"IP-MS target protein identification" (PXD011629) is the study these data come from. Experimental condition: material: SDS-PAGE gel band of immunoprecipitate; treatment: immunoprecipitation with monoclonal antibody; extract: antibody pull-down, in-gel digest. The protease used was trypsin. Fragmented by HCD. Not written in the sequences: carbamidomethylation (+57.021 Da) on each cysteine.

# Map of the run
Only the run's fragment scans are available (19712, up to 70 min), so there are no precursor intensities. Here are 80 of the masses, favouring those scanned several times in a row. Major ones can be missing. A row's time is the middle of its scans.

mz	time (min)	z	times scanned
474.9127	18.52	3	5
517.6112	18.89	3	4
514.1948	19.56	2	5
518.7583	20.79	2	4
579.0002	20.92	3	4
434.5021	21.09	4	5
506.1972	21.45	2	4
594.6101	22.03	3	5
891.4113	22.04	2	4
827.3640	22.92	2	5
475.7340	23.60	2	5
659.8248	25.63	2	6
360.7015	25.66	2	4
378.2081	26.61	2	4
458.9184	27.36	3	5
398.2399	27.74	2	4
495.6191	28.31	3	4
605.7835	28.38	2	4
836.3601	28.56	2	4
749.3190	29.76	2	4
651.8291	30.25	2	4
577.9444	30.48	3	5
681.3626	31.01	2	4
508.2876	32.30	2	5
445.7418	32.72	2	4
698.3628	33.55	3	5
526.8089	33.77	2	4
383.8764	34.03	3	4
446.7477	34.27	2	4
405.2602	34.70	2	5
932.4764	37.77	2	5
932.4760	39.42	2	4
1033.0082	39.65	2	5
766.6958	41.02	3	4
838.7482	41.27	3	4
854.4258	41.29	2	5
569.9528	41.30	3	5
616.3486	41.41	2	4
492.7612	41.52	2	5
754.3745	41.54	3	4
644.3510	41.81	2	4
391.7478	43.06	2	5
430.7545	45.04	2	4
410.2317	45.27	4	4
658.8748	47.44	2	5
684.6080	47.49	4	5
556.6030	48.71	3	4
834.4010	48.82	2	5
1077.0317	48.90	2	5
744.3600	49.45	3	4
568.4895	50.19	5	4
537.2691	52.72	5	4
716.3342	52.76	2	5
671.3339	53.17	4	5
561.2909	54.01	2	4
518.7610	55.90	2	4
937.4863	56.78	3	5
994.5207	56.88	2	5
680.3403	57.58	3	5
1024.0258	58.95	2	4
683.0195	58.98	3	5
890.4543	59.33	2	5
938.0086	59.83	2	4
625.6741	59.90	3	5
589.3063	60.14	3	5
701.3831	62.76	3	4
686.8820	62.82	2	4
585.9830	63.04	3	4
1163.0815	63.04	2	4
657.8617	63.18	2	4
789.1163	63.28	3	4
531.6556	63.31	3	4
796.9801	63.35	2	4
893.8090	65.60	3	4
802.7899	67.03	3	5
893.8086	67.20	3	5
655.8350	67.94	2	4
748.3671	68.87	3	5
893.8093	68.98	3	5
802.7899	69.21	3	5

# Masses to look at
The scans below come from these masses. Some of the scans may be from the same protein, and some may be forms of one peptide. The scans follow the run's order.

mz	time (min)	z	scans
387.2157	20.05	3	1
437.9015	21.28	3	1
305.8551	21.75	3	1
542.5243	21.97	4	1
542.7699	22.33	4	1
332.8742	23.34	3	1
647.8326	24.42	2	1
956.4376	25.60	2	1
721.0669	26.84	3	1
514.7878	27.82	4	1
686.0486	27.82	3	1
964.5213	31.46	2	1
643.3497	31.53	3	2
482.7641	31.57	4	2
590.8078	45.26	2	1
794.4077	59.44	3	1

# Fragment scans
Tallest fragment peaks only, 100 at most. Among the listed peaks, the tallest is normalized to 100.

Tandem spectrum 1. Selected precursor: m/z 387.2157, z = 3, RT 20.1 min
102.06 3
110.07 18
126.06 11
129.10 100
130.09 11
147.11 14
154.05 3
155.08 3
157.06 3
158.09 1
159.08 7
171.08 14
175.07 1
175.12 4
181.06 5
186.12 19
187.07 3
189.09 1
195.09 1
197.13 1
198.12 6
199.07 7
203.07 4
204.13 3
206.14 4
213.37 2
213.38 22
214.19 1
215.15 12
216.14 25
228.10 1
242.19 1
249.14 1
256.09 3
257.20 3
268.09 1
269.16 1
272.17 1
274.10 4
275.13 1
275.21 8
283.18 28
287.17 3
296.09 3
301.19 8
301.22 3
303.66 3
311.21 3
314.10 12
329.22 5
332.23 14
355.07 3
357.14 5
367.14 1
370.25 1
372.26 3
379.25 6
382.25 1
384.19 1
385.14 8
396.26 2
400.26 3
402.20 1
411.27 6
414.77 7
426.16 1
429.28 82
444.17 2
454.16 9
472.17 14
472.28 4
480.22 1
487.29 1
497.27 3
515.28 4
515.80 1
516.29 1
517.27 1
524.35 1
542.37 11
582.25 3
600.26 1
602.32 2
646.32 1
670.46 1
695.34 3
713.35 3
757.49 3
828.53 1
Assigned peaks:
y1 +K: 147.11
y2 +K: 275.21
y3 +G: 332.23
y4 +P: 429.28
y4^2+: 215.15
y5 +I: 542.37
y6 +K: 670.46
y7 +S: 757.49
y7^2+: 379.25
y8 +A: 828.53
y8^2+: 414.77
y9^2+ +D: 472.28
y10^2+ +S: 515.80
y1-18: 129.10
y1-17: 130.09
y2-18: 257.20
y4-18: 411.27
y7-18^2+: 370.25
b2-18: 199.07
b3-18: 314.10
b4-18: 385.14
b5-18: 472.17
b6-18: 600.26
b7-18: 713.35
a1: 102.06
a2: 189.09
internal SDA-18: 256.09
internal ASK-18: 269.16
internal SDA: 274.10
internal PGK: 283.18
internal ASK: 287.17
internal SKI-18: 311.21
internal SKI: 329.22
internal KIPG: 396.26
internal ASKI: 400.26
internal DASK: 402.20
Matches:
1) ESDASKIPGKK	firm, 99%
Protein: Kinectin (KTN1, Q86UP2, Homo sapiens)

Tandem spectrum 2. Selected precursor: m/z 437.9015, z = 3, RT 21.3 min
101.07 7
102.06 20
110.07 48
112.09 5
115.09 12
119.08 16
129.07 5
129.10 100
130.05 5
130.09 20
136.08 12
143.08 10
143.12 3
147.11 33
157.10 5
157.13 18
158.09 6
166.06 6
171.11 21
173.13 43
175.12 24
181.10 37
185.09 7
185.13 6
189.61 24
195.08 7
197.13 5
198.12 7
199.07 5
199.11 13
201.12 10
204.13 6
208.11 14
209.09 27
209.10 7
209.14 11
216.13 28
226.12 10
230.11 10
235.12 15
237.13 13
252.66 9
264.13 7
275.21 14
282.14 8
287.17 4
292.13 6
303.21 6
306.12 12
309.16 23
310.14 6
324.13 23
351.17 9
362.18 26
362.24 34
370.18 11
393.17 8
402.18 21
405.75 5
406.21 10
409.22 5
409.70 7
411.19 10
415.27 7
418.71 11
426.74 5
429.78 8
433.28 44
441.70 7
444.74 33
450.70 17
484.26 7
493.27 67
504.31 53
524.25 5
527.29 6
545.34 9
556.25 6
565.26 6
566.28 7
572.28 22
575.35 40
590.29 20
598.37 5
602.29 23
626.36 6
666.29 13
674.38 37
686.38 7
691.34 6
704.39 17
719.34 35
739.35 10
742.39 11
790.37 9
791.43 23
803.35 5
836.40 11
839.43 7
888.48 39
Assigned peaks:
y1 +K: 147.11
y2 +K: 275.21
y3 +S: 362.24
y4 +A: 433.28
y5 +A: 504.31
y5^2+: 252.66
y6 +A: 575.35
y7 +E: 704.39
y8 +S: 791.43
y9 +P: 888.48
y9^2+: 444.74
y10^2+ +P: 493.27
b2 +QP: 226.12
y1-18: 129.10
y1-17: 130.09
y4-18: 415.27
y7-18: 686.38
y10-18^2+: 484.26
b2-18: 208.11
b2-17: 209.09
b3-18: 309.16
b3-17: 310.14
b4-18: 406.21
b6-18: 590.29
b7-18: 719.34
b8-18: 790.37
a1: 101.07
a2: 198.12
internal AAS: 230.11
internal PPS-18: 264.13
internal PPS: 282.14
internal ASK: 287.17
internal PPSE: 411.19
imm E: 102.06
Matches:
1) QPTPPSEAAASKK	firm, 99%
Protein: Kinectin (KTN1, Q86UP2, Homo sapiens)

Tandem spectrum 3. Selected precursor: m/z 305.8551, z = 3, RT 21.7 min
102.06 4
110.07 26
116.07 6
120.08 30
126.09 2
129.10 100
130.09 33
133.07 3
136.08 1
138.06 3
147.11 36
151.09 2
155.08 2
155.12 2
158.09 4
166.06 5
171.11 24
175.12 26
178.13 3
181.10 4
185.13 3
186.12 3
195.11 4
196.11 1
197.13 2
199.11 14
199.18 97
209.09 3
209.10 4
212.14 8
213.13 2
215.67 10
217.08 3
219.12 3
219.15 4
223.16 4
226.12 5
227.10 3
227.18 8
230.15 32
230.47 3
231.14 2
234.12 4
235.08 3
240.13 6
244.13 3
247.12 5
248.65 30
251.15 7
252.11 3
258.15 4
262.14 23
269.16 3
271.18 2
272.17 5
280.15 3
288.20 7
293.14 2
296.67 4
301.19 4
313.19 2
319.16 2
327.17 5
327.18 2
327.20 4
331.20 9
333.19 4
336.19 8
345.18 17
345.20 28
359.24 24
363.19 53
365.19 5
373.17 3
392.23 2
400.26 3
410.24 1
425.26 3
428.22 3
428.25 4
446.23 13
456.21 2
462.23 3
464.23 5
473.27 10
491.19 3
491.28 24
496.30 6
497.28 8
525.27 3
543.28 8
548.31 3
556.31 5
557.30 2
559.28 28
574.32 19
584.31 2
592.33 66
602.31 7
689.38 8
Assigned peaks:
y1 +K: 147.11
y2 +D: 262.14
y3 +T: 363.19
y4 +K: 491.28
y5 +T: 592.33
y5^2+: 296.67
y6 +P: 689.38
y6^2+: 345.20
y6^3+: 230.47
b2 +LI: 227.18
y1-18: 129.10
y1-17: 130.09
y2-18: 244.13
y3-18: 345.18
y4-18: 473.27
y5-18: 574.32
y6-18^2+: 336.19
a2: 199.18
internal PT-28: 171.11
internal PT-18: 181.10
internal PT: 199.11
internal TK-18: 212.14
internal TD: 217.08
internal TK: 230.15
internal TKT-18: 313.19
internal PTK: 327.20
internal TKT: 331.20
internal PTKT: 428.25
internal TKTD: 446.23
internal PTKTD: 543.28
Matches:
1) LIPTKTDK	firm, 99%
Protein: Kinectin (KTN1, Q86UP2, Homo sapiens)

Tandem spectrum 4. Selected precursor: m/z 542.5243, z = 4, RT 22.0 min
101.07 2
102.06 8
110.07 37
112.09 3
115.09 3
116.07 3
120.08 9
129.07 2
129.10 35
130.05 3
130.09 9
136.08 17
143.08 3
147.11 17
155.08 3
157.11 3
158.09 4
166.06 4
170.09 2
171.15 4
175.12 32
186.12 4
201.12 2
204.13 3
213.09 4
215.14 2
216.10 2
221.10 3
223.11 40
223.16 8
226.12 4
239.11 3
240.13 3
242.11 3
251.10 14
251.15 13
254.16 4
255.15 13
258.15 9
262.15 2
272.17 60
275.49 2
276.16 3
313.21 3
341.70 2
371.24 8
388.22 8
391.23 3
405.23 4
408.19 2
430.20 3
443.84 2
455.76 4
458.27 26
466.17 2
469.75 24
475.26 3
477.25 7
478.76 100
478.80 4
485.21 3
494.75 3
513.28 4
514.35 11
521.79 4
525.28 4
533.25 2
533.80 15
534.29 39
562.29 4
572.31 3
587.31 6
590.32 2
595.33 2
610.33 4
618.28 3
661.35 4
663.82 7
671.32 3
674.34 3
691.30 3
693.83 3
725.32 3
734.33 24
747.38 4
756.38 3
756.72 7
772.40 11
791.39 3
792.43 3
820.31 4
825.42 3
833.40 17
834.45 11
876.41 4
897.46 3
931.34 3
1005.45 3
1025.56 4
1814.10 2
Assigned peaks:
y1 +R: 175.12
y2 +P: 272.17
y3 +V: 371.24
y3^2+: 186.12
y4 +S: 458.27
y5 +E: 587.31
y8 +SDS: 876.41
y9 +E: 1005.45
b2^2+ +KK: 129.10
b10^3+: 388.22
b13^2+ +ESD: 747.38
y1-18: 157.11
y1-17: 158.09
y2-18: 254.16
y2-17: 255.15
y8-17^2+: 430.20
imm Q: 101.07
imm E: 102.06
imm H: 110.07
imm R-17: 112.09
Matches:
1) KKEIQNGNLHESDSESVPR	firm, 99%
Protein: Kinectin (KTN1, Q86UP2, Homo sapiens)

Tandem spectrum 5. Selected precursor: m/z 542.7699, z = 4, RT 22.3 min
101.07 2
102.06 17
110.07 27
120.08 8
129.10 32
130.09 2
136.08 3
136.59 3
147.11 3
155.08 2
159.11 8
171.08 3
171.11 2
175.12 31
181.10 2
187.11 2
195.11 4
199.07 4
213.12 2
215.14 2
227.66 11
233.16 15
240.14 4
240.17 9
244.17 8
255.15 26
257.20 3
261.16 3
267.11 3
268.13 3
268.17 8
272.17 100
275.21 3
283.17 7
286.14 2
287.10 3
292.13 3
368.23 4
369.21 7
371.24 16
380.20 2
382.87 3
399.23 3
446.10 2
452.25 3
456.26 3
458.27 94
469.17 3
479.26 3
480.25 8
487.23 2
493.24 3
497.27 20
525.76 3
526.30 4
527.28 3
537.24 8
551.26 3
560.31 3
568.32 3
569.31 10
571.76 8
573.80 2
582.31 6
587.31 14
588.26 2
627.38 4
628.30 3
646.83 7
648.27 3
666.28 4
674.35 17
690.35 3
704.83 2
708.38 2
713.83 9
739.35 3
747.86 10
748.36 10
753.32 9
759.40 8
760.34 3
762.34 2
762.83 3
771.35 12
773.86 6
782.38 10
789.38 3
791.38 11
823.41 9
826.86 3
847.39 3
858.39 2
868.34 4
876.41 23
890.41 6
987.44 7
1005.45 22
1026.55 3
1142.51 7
Relative to scan 4, this peptide measures about 0.98 Da heavier. The peaks in common include that scan's b2^2+, y1, y2, y3, y4, y5, y8 and y9. Moved by the same mass, divided by the ion's charge: that scan's b13^2+ to 747.86.
Assigned peaks:
y1 +R: 175.12
y2 +P: 272.17
y2^2+: 136.59
y3 +V: 371.24
y4 +S: 458.27
y5 +E: 587.31
y6 +S: 674.35
y7 +D: 789.38
y8 +S: 876.41
y9 +E: 1005.45
y10 +H: 1142.51
y10^2+: 571.76
y11^2+ +L: 628.30
y13^2+ +GN: 713.83
y14^2+ +N[Deamidated]: 771.35
b2 +KK: 257.20
b2^2+: 129.10
b5 +EIQ: 627.38
b10^2+: 582.31
b11^2+ +E: 646.83
b12^2+ +S: 690.35
b13^2+ +D: 747.86
b14^2+ +S: 791.38
y2-17: 255.15
y5-18: 569.31
y8-18: 858.39
y9-18: 987.44
y13-18^2+: 704.83
y14-18^2+: 762.34
y14-17^2+: 762.83
y15-17^2+: 826.86
b2-17: 240.17
b3-18: 368.23
b3-17: 369.21
b10-17^2+: 573.80
b13-17^2+: 739.35
b14-18^2+: 782.38
b15-17^2+: 847.39
b16-18^2+: 890.41
internal SV-28: 159.11
internal SV: 187.11
internal HE: 267.11
internal N[Deamidated]GN: 287.10
internal LHE: 380.20
internal HESD: 469.17
imm Q: 101.07
imm E: 102.06
imm H: 110.07
b13^2+ isotope: 748.36
Matches:
1) KKEIQN[Deamidated]GNLHESDSESVPR	firm, 98%
Protein: Kinectin (KTN1, Q86UP2, Homo sapiens)

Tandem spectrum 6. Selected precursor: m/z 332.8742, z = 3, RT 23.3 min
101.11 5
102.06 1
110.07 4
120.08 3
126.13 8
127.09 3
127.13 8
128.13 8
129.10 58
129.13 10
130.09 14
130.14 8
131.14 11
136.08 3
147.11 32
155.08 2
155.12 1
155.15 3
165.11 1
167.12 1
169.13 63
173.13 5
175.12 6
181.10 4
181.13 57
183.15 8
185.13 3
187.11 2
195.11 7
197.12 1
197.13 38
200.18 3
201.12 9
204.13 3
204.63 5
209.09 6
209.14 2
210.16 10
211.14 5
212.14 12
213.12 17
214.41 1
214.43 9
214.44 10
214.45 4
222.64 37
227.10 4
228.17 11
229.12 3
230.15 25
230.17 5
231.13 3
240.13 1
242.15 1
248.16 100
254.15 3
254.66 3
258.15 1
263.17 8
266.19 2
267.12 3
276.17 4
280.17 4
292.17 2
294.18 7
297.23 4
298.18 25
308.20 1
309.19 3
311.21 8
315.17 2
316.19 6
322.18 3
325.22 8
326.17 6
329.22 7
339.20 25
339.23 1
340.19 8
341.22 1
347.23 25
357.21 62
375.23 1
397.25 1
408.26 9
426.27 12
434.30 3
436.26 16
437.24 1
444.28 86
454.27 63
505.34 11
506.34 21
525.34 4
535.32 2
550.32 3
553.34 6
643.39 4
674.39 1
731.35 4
Assigned peaks:
y1 +K: 147.11
y2 +T: 248.16
y3 +V: 347.23
y4 +P: 444.28
y4^2+: 222.64
b2 +KV: 228.17
b3 +E: 357.21
b4 +P: 454.27
b5 +V: 553.34
y1-18: 129.10
y1-17: 130.09
y2-18: 230.15
y2-17: 231.13
y3-18^2+: 165.11
y4-18: 426.27
y5-18: 525.34
y5-18^2+: 263.17
b2-18: 210.16
b2-17: 211.14
b3-18: 339.20
b3-17: 340.19
b4-18: 436.26
b4-17: 437.24
b5-18: 535.32
a1: 101.11
a2: 200.18
a3: 329.22
internal PV-28: 169.13
internal VT-28: 173.13
internal PV: 197.13
internal VT: 201.12
internal EP-18: 209.09
internal EP: 227.10
internal VE: 229.12
internal PVT-18: 280.17
internal PVP: 294.18
internal PVT: 298.18
internal VEP: 326.17
internal VPVT: 397.25
imm E: 102.06
Matches:
1) KVEPVPVTK	firm, 99%
Protein: Kinectin (KTN1, Q86UP2, Homo sapiens)

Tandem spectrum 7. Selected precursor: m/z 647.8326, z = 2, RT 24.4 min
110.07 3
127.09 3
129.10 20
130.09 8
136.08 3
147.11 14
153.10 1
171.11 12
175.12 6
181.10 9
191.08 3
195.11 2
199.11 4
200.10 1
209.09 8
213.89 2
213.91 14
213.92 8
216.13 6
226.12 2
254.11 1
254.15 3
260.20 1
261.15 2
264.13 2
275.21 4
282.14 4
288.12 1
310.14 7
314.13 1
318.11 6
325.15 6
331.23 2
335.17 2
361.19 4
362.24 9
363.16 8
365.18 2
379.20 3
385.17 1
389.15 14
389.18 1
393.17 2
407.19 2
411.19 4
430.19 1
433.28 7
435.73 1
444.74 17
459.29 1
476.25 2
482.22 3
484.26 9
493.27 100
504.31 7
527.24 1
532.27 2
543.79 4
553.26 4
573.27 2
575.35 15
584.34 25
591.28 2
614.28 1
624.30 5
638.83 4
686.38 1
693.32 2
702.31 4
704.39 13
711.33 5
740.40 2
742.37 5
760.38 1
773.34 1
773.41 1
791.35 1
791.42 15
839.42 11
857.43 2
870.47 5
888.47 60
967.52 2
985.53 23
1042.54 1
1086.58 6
Against scan 2, the neutral mass is about 17.03 Da lighter. The peaks in common include that scan's y4, y5, y6, y7, y8, y9, y9^2+ and y10^2+. Moved by the same mass: scan 2's b2 to 209.09.
Assigned peaks:
y1 +K: 147.11
y2 +K: 275.21
y3 +S: 362.24
y4 +A: 433.28
y5 +A: 504.31
y6 +A: 575.35
y7 +E: 704.39
y8 +S: 791.42
y9 +P: 888.47
y9^2+: 444.74
y10 +P: 985.53
y10^2+: 493.27
y11 +T: 1086.58
y11^2+: 543.79
b2 +[Gln->pyro-Glu]-QP: 209.09
b3 +T: 310.14
b4 +P: 407.19
b6 +PS: 591.28
b8 +EA: 791.35
y1-18: 129.10
y1-17: 130.09
y7-18: 686.38
y8-18: 773.41
y9-18: 870.47
y9-18^2+: 435.73
y10-18: 967.52
y10-18^2+: 484.26
b2-18: 191.08
b4-18: 389.18
b6-18: 573.27
b7-18: 702.31
b8-18: 773.34
a2: 181.10
a3: 282.14
a4: 379.20
p-18^2+: 638.83
internal PT-28: 171.11
internal PP: 195.11
internal PT: 199.11
internal SK: 216.13
internal SEA: 288.12
internal PSE: 314.13
internal PSEA: 385.17
internal PPSE: 411.19
internal PPSEA: 482.22
internal PSEAAA: 527.24
internal PPSEAA: 553.26
Matches:
1) [Gln->pyro-Glu]-QPTPPSEAAASKK	firm, 99%
Protein: Kinectin (KTN1, Q86UP2, Homo sapiens)

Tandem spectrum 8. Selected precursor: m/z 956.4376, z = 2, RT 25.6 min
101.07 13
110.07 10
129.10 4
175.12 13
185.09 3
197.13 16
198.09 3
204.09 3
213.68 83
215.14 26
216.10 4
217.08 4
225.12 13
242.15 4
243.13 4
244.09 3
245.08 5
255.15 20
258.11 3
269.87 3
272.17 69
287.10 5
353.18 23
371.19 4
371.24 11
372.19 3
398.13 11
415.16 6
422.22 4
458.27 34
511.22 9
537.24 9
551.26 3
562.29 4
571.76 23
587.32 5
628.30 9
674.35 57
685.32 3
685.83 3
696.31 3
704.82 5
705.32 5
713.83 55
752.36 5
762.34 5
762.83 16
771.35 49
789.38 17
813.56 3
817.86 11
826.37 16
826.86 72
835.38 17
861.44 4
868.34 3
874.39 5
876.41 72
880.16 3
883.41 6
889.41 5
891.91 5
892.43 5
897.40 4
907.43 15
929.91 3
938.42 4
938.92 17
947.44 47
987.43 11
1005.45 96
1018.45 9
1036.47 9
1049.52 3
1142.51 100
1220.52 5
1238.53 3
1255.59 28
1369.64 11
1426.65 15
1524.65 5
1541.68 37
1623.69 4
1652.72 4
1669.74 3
Relative to scan 5, this peptide measures about 256.19 Da lighter. The peaks in common include that scan's y7, y8, y9, y10, y10^2+, y11^2+, y13^2+ and y14^2+. Moved by the same mass: scan 5's b5 to 371.19 (b3 here).
Assigned peaks:
y1 +R: 175.12
y2 +P: 272.17
y3 +V: 371.24
y4 +S: 458.27
y5 +E: 587.32
y6 +S: 674.35
y7 +D: 789.38
y8 +S: 876.41
y9 +E: 1005.45
y10 +H: 1142.51
y10^2+: 571.76
y11 +L: 1255.59
y11^2+: 628.30
y12 +N: 1369.64
y12^2+: 685.32
y13 +G: 1426.65
y13^2+: 713.83
y14 +N[Deamidated]: 1541.68
y14^2+: 771.35
y15 +Q: 1669.74
y15^2+: 835.38
y16^2+ +I: 891.91
b2 +EI: 243.13
b3 +Q: 371.19
b8: 907.43
b9 +E: 1036.47
b11 +SD: 1238.53
y2-17: 255.15
y9-18: 987.43
y13-18^2+: 704.82
y13-17^2+: 705.32
y14-17: 1524.65
y14-18^2+: 762.34
y14-17^2+: 762.83
y15-17: 1652.72
y15-18^2+: 826.37
y15-17^2+: 826.86
y16-17^2+: 883.41
b2-18: 225.12
b3-18: 353.18
b7-18: 752.36
b8-18: 889.41
b9-18: 1018.45
b11-18: 1220.52
b15-17: 1623.69
a2: 215.14
p-18^2+: 947.44
internal VP: 197.13
internal QN[Deamidated]-28: 216.10
internal ES: 217.08
internal IQ: 242.15
internal QN[Deamidated]: 244.09
internal N[Deamidated]GN: 287.10
internal QN[Deamidated]GN: 415.16
internal GNLH: 422.22
imm Q: 101.07
imm H: 110.07
Matches:
1) EIQN[Deamidated]GNLHESDSESVPR	firm, 99%
Protein: Kinectin (KTN1, Q86UP2, Homo sapiens)

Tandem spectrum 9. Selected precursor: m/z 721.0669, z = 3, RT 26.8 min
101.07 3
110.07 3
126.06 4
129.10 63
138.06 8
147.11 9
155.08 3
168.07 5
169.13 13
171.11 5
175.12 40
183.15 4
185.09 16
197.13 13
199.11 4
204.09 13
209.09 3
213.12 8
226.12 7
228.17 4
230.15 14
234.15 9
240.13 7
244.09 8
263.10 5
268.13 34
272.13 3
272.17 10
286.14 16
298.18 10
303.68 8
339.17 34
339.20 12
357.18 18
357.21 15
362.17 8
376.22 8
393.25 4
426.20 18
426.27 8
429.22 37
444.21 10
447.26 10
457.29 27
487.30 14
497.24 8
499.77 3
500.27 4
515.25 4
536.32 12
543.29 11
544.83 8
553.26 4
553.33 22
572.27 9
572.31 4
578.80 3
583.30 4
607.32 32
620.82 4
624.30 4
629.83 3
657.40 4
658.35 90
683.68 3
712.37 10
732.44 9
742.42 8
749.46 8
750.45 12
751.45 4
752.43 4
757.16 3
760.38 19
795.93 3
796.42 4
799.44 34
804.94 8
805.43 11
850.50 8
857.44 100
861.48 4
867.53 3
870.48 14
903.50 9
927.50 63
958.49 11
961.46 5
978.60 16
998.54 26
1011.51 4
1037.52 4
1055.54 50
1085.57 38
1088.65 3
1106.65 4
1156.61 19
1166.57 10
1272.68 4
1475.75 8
Compared with scan 6, the neutral mass is about 1164.58 Da heavier. The peaks in common include scan 6's b2, b3, b5 and y1. Shifted by that mass, divided by the ion's charge: scan 6's y4^2+ to 804.94 (y16^2+ here).
Assigned peaks:
y1 +K: 147.11
y2 +S: 234.15
y4 +AA: 376.22
y5 +A: 447.26
y8 +PSE: 760.38
y9 +P: 857.44
y9^2+: 429.22
y10 +T: 958.49
y11 +P: 1055.54
y16^2+: 804.94
b2 +KV: 228.17
b3 +E: 357.21
b5 +PV: 553.33
b7 +PV: 749.46
b8 +T: 850.50
b9 +K: 978.60
b10 +Q: 1106.65
y1-18: 129.10
y11-18: 1037.52
y12-17: 1166.57
y12-18^2+: 583.30
y16-18^2+: 795.93
y16-17^2+: 796.42
b3-18: 339.20
b10-18: 1088.65
b10-18^2+: 544.83
internal EAA: 272.13
internal PVT: 298.18
internal PVPV: 393.25
internal PVTK: 426.27
internal PPSEAA: 553.26
imm Q: 101.07
y16^2+ isotope: 805.43
Matches:
1) KVEPVPVTKQPTPPSEAAASK	firm, 99%
Protein: Kinectin (KTN1, Q86UP2, Homo sapiens)

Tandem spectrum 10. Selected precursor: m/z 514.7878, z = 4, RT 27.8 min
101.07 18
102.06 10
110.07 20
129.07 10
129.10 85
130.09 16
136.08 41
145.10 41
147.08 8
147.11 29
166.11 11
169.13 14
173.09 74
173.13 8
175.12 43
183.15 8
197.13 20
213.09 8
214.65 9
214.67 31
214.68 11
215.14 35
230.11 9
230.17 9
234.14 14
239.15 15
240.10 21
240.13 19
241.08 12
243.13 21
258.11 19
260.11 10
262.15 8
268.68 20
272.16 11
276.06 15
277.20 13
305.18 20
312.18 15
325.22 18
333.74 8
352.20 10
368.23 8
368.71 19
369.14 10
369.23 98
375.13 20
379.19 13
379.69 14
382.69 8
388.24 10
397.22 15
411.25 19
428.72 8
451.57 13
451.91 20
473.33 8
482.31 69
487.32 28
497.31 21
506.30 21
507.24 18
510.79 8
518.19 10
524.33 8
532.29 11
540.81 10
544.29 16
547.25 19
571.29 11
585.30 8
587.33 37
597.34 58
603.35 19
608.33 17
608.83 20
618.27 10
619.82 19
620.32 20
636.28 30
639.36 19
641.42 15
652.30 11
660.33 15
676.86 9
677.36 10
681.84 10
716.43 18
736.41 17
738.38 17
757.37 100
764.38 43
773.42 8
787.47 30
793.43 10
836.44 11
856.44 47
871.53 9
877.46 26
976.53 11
Assigned peaks:
y1 +K: 147.11
y2 +S: 234.14
y3 +A: 305.18
y5 +SD: 507.24
y6 +E: 636.28
y7 +K: 764.38
y7^2+: 382.69
y8 +I: 877.46
y9 +V: 976.53
y12^2+ +EEQ: 681.84
y13^2+ +L: 738.38
y15^2+ +PV: 836.44
b4: 482.31
b9^2+: 540.81
y1-18: 129.10
y1-17: 130.09
y6-18: 618.27
b2-18: 239.15
b2-17: 240.13
b3-17: 368.23
b9-17^2+: 532.29
internal KPV: 325.22
imm Q: 101.07
imm E: 102.06
Matches:
1) KQKPVLEEQVIKESDASK	firm, 99%
Protein: Kinectin (KTN1, Q86UP2, Homo sapiens)

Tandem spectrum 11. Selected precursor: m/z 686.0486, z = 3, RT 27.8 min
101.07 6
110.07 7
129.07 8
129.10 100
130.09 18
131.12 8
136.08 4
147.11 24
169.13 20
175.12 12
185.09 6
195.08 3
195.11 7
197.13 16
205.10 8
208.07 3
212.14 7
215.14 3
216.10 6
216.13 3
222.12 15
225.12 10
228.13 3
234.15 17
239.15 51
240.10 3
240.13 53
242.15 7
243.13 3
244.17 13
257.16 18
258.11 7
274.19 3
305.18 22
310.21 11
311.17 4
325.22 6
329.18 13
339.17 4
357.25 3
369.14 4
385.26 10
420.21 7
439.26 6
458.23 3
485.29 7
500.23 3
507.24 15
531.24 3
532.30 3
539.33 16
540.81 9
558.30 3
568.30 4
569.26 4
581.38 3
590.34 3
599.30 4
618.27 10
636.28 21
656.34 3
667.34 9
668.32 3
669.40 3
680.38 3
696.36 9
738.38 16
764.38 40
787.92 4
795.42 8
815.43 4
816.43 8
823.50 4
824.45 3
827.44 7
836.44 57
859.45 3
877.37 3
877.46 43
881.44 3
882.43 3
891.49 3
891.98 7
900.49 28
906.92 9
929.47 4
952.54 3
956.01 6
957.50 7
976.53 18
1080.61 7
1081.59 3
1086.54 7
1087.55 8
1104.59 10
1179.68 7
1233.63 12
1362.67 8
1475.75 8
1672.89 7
Same neutral mass as scan 10, at another charge and at about the same time. Recurring here: that scan's y3, y5, y6, y7, y8, y9, y13^2+ and y15^2+.
Assigned peaks:
y1 +K: 147.11
y2 +S: 234.15
y3 +A: 305.18
y4 +D: 420.21
y5 +S: 507.24
y6 +E: 636.28
y7 +K: 764.38
y8 +I: 877.46
y9 +V: 976.53
y10 +Q: 1104.59
y11 +E: 1233.63
y12 +E: 1362.67
y13 +L: 1475.75
y13^2+: 738.38
y14^2+ +V: 787.92
y15^2+ +P: 836.44
y16^2+ +K: 900.49
b2 +KQ: 257.16
b3 +K: 385.26
b5 +PV: 581.38
b7 +LE: 823.50
b8 +E: 952.54
b9 +Q: 1080.61
b9^2+: 540.81
b10 +V: 1179.68
b10^2+: 590.34
y1-18: 129.10
y1-17: 130.09
y2-18: 216.13
y6-18: 618.27
y8-18: 859.45
y15-18^2+: 827.44
y16-18^2+: 891.49
y16-17^2+: 891.98
y17-17^2+: 956.01
b2-18: 239.15
b2-17: 240.13
b9-17^2+: 532.30
p-17^3+: 680.38
internal PV-28: 169.13
internal PV: 197.13
internal LE-28: 215.14
internal LE-18: 225.12
internal QV: 228.13
internal EQ-18: 240.10
internal LE: 243.13
internal EQ: 258.11
internal PVL: 310.21
internal KPV: 325.22
internal PVLE: 439.26
internal LEEQ: 500.23
internal PVLEE: 568.30
internal PVLEEQ: 696.36
imm Q: 101.07
Matches:
1) KQKPVLEEQVIKESDASK	firm, 99%
Protein: Kinectin (KTN1, Q86UP2, Homo sapiens)

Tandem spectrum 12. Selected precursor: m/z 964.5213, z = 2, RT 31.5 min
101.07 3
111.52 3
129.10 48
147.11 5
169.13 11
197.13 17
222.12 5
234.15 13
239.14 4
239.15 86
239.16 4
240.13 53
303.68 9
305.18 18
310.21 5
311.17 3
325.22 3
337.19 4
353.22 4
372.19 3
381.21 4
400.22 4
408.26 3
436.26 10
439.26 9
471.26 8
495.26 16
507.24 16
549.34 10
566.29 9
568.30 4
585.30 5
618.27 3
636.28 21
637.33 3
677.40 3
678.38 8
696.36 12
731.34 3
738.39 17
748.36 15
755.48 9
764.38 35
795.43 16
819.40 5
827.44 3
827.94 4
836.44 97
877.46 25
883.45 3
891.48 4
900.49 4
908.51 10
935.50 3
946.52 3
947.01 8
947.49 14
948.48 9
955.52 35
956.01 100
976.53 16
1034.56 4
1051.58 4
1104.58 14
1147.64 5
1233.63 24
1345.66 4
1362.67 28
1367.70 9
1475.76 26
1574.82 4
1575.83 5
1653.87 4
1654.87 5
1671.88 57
Compared with scan 10, this peptide measures about 128.09 Da lighter. Shared peaks include scan 10's y3, y5, y6, y7, y8, y9, y13^2+ and y15^2+.
Assigned peaks:
y1 +K: 147.11
y2 +S: 234.15
y3 +A: 305.18
y5 +SD: 507.24
y6 +E: 636.28
y7 +K: 764.38
y8 +I: 877.46
y9 +V: 976.53
y10 +Q: 1104.58
y11 +E: 1233.63
y12 +E: 1362.67
y13 +L: 1475.76
y13^2+: 738.39
y14 +V: 1574.82
y15 +P: 1671.88
y15^2+: 836.44
y16^2+ +K: 900.49
b9: 1051.58
y1-18: 129.10
y6-18: 618.27
y12-17: 1345.66
y15-18: 1653.87
y15-17: 1654.87
y15-18^2+: 827.44
y15-17^2+: 827.94
b2-18: 239.15
b2-17: 240.13
b3-17: 337.19
b4-17: 436.26
b5-17: 549.34
b6-18: 677.40
b6-17: 678.38
b9-17: 1034.56
b10-17: 1147.64
a1: 101.07
p-18^2+: 955.52
p-17^2+: 956.01
internal PV-28: 169.13
internal PV: 197.13
internal PVL: 310.21
internal KPV: 325.22
internal PVLE: 439.26
internal PVLEE: 568.30
internal PVLEEQ: 696.36
y14 isotope: 1575.83
Matches:
1) QKPVLEEQVIKESDASK	firm, 99%
Protein: Kinectin (KTN1, Q86UP2, Homo sapiens)

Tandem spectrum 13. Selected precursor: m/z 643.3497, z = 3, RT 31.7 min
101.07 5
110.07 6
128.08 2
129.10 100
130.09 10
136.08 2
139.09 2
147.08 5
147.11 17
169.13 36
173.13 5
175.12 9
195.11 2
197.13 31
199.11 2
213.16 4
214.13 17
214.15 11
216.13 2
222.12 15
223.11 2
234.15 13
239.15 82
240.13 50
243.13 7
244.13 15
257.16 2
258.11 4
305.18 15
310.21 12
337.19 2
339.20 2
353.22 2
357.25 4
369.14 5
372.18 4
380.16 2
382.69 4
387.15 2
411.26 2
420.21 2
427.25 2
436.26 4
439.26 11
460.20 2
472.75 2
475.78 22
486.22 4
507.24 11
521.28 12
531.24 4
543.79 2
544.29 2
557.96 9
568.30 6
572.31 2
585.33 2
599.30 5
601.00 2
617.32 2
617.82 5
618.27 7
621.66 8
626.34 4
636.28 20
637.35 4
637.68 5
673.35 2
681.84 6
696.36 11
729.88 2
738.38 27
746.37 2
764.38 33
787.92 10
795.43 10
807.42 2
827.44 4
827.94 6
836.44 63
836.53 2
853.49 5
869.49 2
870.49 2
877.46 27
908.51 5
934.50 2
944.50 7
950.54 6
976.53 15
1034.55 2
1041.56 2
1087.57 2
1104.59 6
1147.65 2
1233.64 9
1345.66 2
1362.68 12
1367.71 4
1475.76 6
The same neutral mass as scan 12, in a different charge state and at about the same time. Shared peaks include that scan's y8, y9, y10, y11, y12, y13, y13^2+ and y15^2+.
Assigned peaks:
y1 +K: 147.11
y2 +S: 234.15
y3 +A: 305.18
y4 +D: 420.21
y5 +S: 507.24
y6 +E: 636.28
y7 +K: 764.38
y7^2+: 382.69
y8 +I: 877.46
y9 +V: 976.53
y10 +Q: 1104.59
y11 +E: 1233.64
y11^2+: 617.32
y12 +E: 1362.68
y12^2+: 681.84
y13 +L: 1475.76
y13^2+: 738.38
y14^2+ +V: 787.92
y15^2+ +P: 836.44
y15^3+: 557.96
b2 +QK: 257.16
y1-18: 129.10
y1-17: 130.09
y2-18: 216.13
y6-18: 618.27
y7-18: 746.37
y10-17: 1087.57
y10-18^2+: 543.79
y10-17^2+: 544.29
y12-17: 1345.66
y15-18^2+: 827.44
b2-18: 239.15
b2-17: 240.13
b3-17: 337.19
b4-17: 436.26
b6-18^2+: 339.20
b7-17: 807.42
b8-18: 934.50
b9-17: 1034.55
b10-17: 1147.65
a1: 101.07
p-18^3+: 637.35
p-17^3+: 637.68
internal PV-28: 169.13
internal PV: 197.13
internal VL: 213.16
internal LE: 243.13
internal EQ: 258.11
internal PVL: 310.21
internal EEQ-18: 369.14
internal LEE: 372.18
internal EEQ: 387.15
internal PVLE: 439.26
internal KESD: 460.20
internal EEQV: 486.22
internal PVLEE: 568.30
internal PVLEEQ: 696.36
y15-18^2+ isotope: 827.94
Matches:
1) QKPVLEEQVIKESDASK	firm, 99%
Protein: Kinectin (KTN1, Q86UP2, Homo sapiens)

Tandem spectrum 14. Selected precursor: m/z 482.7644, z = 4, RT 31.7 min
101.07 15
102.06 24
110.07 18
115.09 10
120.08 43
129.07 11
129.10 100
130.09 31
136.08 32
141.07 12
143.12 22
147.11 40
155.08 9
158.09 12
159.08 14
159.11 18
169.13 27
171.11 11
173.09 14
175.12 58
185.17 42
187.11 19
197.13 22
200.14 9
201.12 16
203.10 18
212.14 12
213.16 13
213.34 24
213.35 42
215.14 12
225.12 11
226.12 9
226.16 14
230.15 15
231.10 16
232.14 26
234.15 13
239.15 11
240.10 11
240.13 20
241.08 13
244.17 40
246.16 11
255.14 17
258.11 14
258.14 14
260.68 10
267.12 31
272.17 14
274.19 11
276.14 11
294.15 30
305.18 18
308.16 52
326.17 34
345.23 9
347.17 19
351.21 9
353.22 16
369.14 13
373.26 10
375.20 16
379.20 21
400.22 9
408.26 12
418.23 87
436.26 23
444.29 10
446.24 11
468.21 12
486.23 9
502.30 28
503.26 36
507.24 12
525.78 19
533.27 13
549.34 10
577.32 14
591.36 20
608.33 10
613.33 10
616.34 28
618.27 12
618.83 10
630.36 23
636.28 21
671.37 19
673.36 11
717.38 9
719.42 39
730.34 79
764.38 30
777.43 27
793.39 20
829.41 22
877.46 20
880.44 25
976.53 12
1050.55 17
The same neutral mass as scan 12, in a different charge state and at about the same time. Recurring here: that scan's y1, y2, y3, y5, y6, y7, y8 and y9.
Assigned peaks:
y1 +K: 147.11
y2 +S: 234.15
y3 +A: 305.18
y5 +SD: 507.24
y6 +E: 636.28
y7 +K: 764.38
y8 +I: 877.46
y9 +V: 976.53
y1-18: 129.10
y1-17: 130.09
y6-18: 618.27
b2-18: 239.15
b2-17: 240.13
b2-18^2+: 120.08
b4-17: 436.26
b5-17: 549.34
a1: 101.07
imm E: 102.06
Matches:
1) QKPVLEEQVIKESDASK	firm, 99%
Protein: Kinectin (KTN1, Q86UP2, Homo sapiens)
Apparently also in the isolation window: RLEESDVLQEAR [z=3] - y1 175.12, y2 246.16, y3 375.20, y4 503.26, y5 616.34, b6 730.34, b7 829.41

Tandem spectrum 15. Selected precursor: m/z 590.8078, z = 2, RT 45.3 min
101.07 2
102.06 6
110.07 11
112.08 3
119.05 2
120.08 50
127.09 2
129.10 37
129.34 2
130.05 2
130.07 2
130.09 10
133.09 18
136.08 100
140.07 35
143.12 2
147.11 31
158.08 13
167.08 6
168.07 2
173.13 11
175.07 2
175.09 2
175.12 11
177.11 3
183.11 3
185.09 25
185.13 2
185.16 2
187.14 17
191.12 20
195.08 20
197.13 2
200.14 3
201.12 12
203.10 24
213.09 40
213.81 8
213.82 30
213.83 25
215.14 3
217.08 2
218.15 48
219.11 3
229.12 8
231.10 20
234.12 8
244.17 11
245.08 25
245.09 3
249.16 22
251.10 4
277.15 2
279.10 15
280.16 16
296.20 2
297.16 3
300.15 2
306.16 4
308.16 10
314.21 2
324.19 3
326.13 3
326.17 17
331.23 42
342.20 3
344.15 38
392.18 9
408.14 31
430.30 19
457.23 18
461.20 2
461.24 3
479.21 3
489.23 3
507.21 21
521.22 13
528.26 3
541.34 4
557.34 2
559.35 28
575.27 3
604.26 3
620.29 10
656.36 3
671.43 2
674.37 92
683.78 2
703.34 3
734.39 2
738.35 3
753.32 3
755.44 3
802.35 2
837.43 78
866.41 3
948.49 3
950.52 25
Assigned peaks:
y1 +K: 147.11
y2 +A: 218.15
y3 +L: 331.23
y4 +V: 430.30
y5 +E: 559.35
y6 +D: 674.37
y7 +Y: 837.43
y8 +L: 950.52
b2 +ET: 231.10
y1-18: 129.10
y1-17: 130.09
y2-18: 200.14
y2-17: 201.12
y3-17: 314.21
y5-18: 541.34
y6-18: 656.36
b2-18: 213.09
b3-18: 326.17
b4-18: 489.23
b5-18: 604.26
a1: 102.06
a2: 203.10
internal LA: 185.13
internal TL-28: 187.14
internal TL-18: 197.13
internal TL: 215.14
internal DE-28: 217.08
internal EV: 229.12
internal DE: 245.08
internal LY-28: 249.16
internal YD-28: 251.10
internal LY: 277.15
internal YD: 279.10
internal EVL-18: 324.19
internal DEV-18: 326.13
internal EVL: 342.20
internal DEV: 344.15
internal LYD: 392.18
internal YDE: 408.14
internal DEVL: 457.23
internal YDEV: 507.21
internal LYDE: 521.22
imm Y: 136.08
Matches:
1) ETLYDEVLAK	firm, 99%
Protein: Kinectin (KTN1, Q86UP2, Homo sapiens)

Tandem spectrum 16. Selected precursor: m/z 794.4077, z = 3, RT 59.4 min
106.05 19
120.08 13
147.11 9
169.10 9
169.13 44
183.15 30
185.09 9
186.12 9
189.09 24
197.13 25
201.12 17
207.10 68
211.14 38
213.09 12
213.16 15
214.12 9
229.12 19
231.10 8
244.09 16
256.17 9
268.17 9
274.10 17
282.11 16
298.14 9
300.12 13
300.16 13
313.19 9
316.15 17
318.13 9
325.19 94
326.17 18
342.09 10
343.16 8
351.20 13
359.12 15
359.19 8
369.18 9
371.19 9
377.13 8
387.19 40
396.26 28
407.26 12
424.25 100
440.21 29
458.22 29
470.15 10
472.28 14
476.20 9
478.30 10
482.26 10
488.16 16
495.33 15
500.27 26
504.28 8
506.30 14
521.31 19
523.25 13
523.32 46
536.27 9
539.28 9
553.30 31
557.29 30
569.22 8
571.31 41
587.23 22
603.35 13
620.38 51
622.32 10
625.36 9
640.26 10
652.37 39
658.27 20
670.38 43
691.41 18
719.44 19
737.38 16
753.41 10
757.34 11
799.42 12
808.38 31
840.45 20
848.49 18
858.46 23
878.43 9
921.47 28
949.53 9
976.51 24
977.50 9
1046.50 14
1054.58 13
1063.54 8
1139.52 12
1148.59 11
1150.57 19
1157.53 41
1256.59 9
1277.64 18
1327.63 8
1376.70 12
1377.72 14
Assigned peaks:
y1 +S: 106.05
y2 +T: 207.10
y8: 858.46
y10 +PV: 1054.58
b2 +LS: 201.12
b3 +D: 316.15
b4 +A: 387.19
b5 +L: 500.27
b6 +A: 571.31
b7 +V: 670.38
b8 +E: 799.42
b11 +DDQ: 1157.53
b12 +V: 1256.59
b13 +A: 1327.63
y2-18: 189.09
y3-18: 318.13
y8-18: 840.45
b3-18: 298.14
b4-18: 369.18
b5-18: 482.26
b6-18: 553.30
b7-18: 652.37
b11-18: 1139.52
a4: 359.19
a5: 472.28
internal ALA: 256.17
internal VAP: 268.17
internal SDA: 274.10
internal DAL: 300.16
internal NVV: 313.19
internal PLN: 325.19
internal DQV: 343.16
internal DDQ: 359.12
internal DALA: 371.19
internal PVPL: 407.26
internal VPLN: 424.25
internal EDDQ: 488.16
internal PVPLN: 521.31
internal PLNVV: 523.32
internal PVPLNV: 620.38
Matches:
1) LSDALAVEDDQVAPVPLNVVETS	firm, 99%
Protein: Kinectin (KTN1, Q86UP2, Homo sapiens)

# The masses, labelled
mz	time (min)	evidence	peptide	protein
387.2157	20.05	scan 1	ESDASKIPGKK	KTN1
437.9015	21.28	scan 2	QPTPPSEAAASKK	KTN1
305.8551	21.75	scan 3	LIPTKTDK	KTN1
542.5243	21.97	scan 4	KKEIQNGNLHESDSESVPR	KTN1
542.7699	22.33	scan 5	KKEIQN[Deamidated]GNLHESDSESVPR	KTN1
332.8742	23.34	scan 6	KVEPVPVTK	KTN1
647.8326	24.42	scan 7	[Gln->pyro-Glu]-QPTPPSEAAASKK	KTN1
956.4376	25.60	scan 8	EIQN[Deamidated]GNLHESDSESVPR	KTN1
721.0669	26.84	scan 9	KVEPVPVTKQPTPPSEAAASK	KTN1
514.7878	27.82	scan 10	KQKPVLEEQVIKESDASK	KTN1
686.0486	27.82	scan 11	KQKPVLEEQVIKESDASK	KTN1
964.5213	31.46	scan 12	QKPVLEEQVIKESDASK	KTN1
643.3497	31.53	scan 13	QKPVLEEQVIKESDASK	KTN1
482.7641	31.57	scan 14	QKPVLEEQVIKESDASK	KTN1
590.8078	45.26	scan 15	ETLYDEVLAK	KTN1
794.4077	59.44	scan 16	LSDALAVEDDQVAPVPLNVVETS	KTN1

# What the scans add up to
- Scans 1, 2, 3, 4, 5, 6, 7, 8, 9, 10, 11, 12, 13, 14, 15 and 16: 11 peptides of Kinectin (KTN1, Q86UP2, Homo sapiens). These scans cover residues 31-40, 47-54, 64-82, 86-108 and 120-163 of its 1357 residues.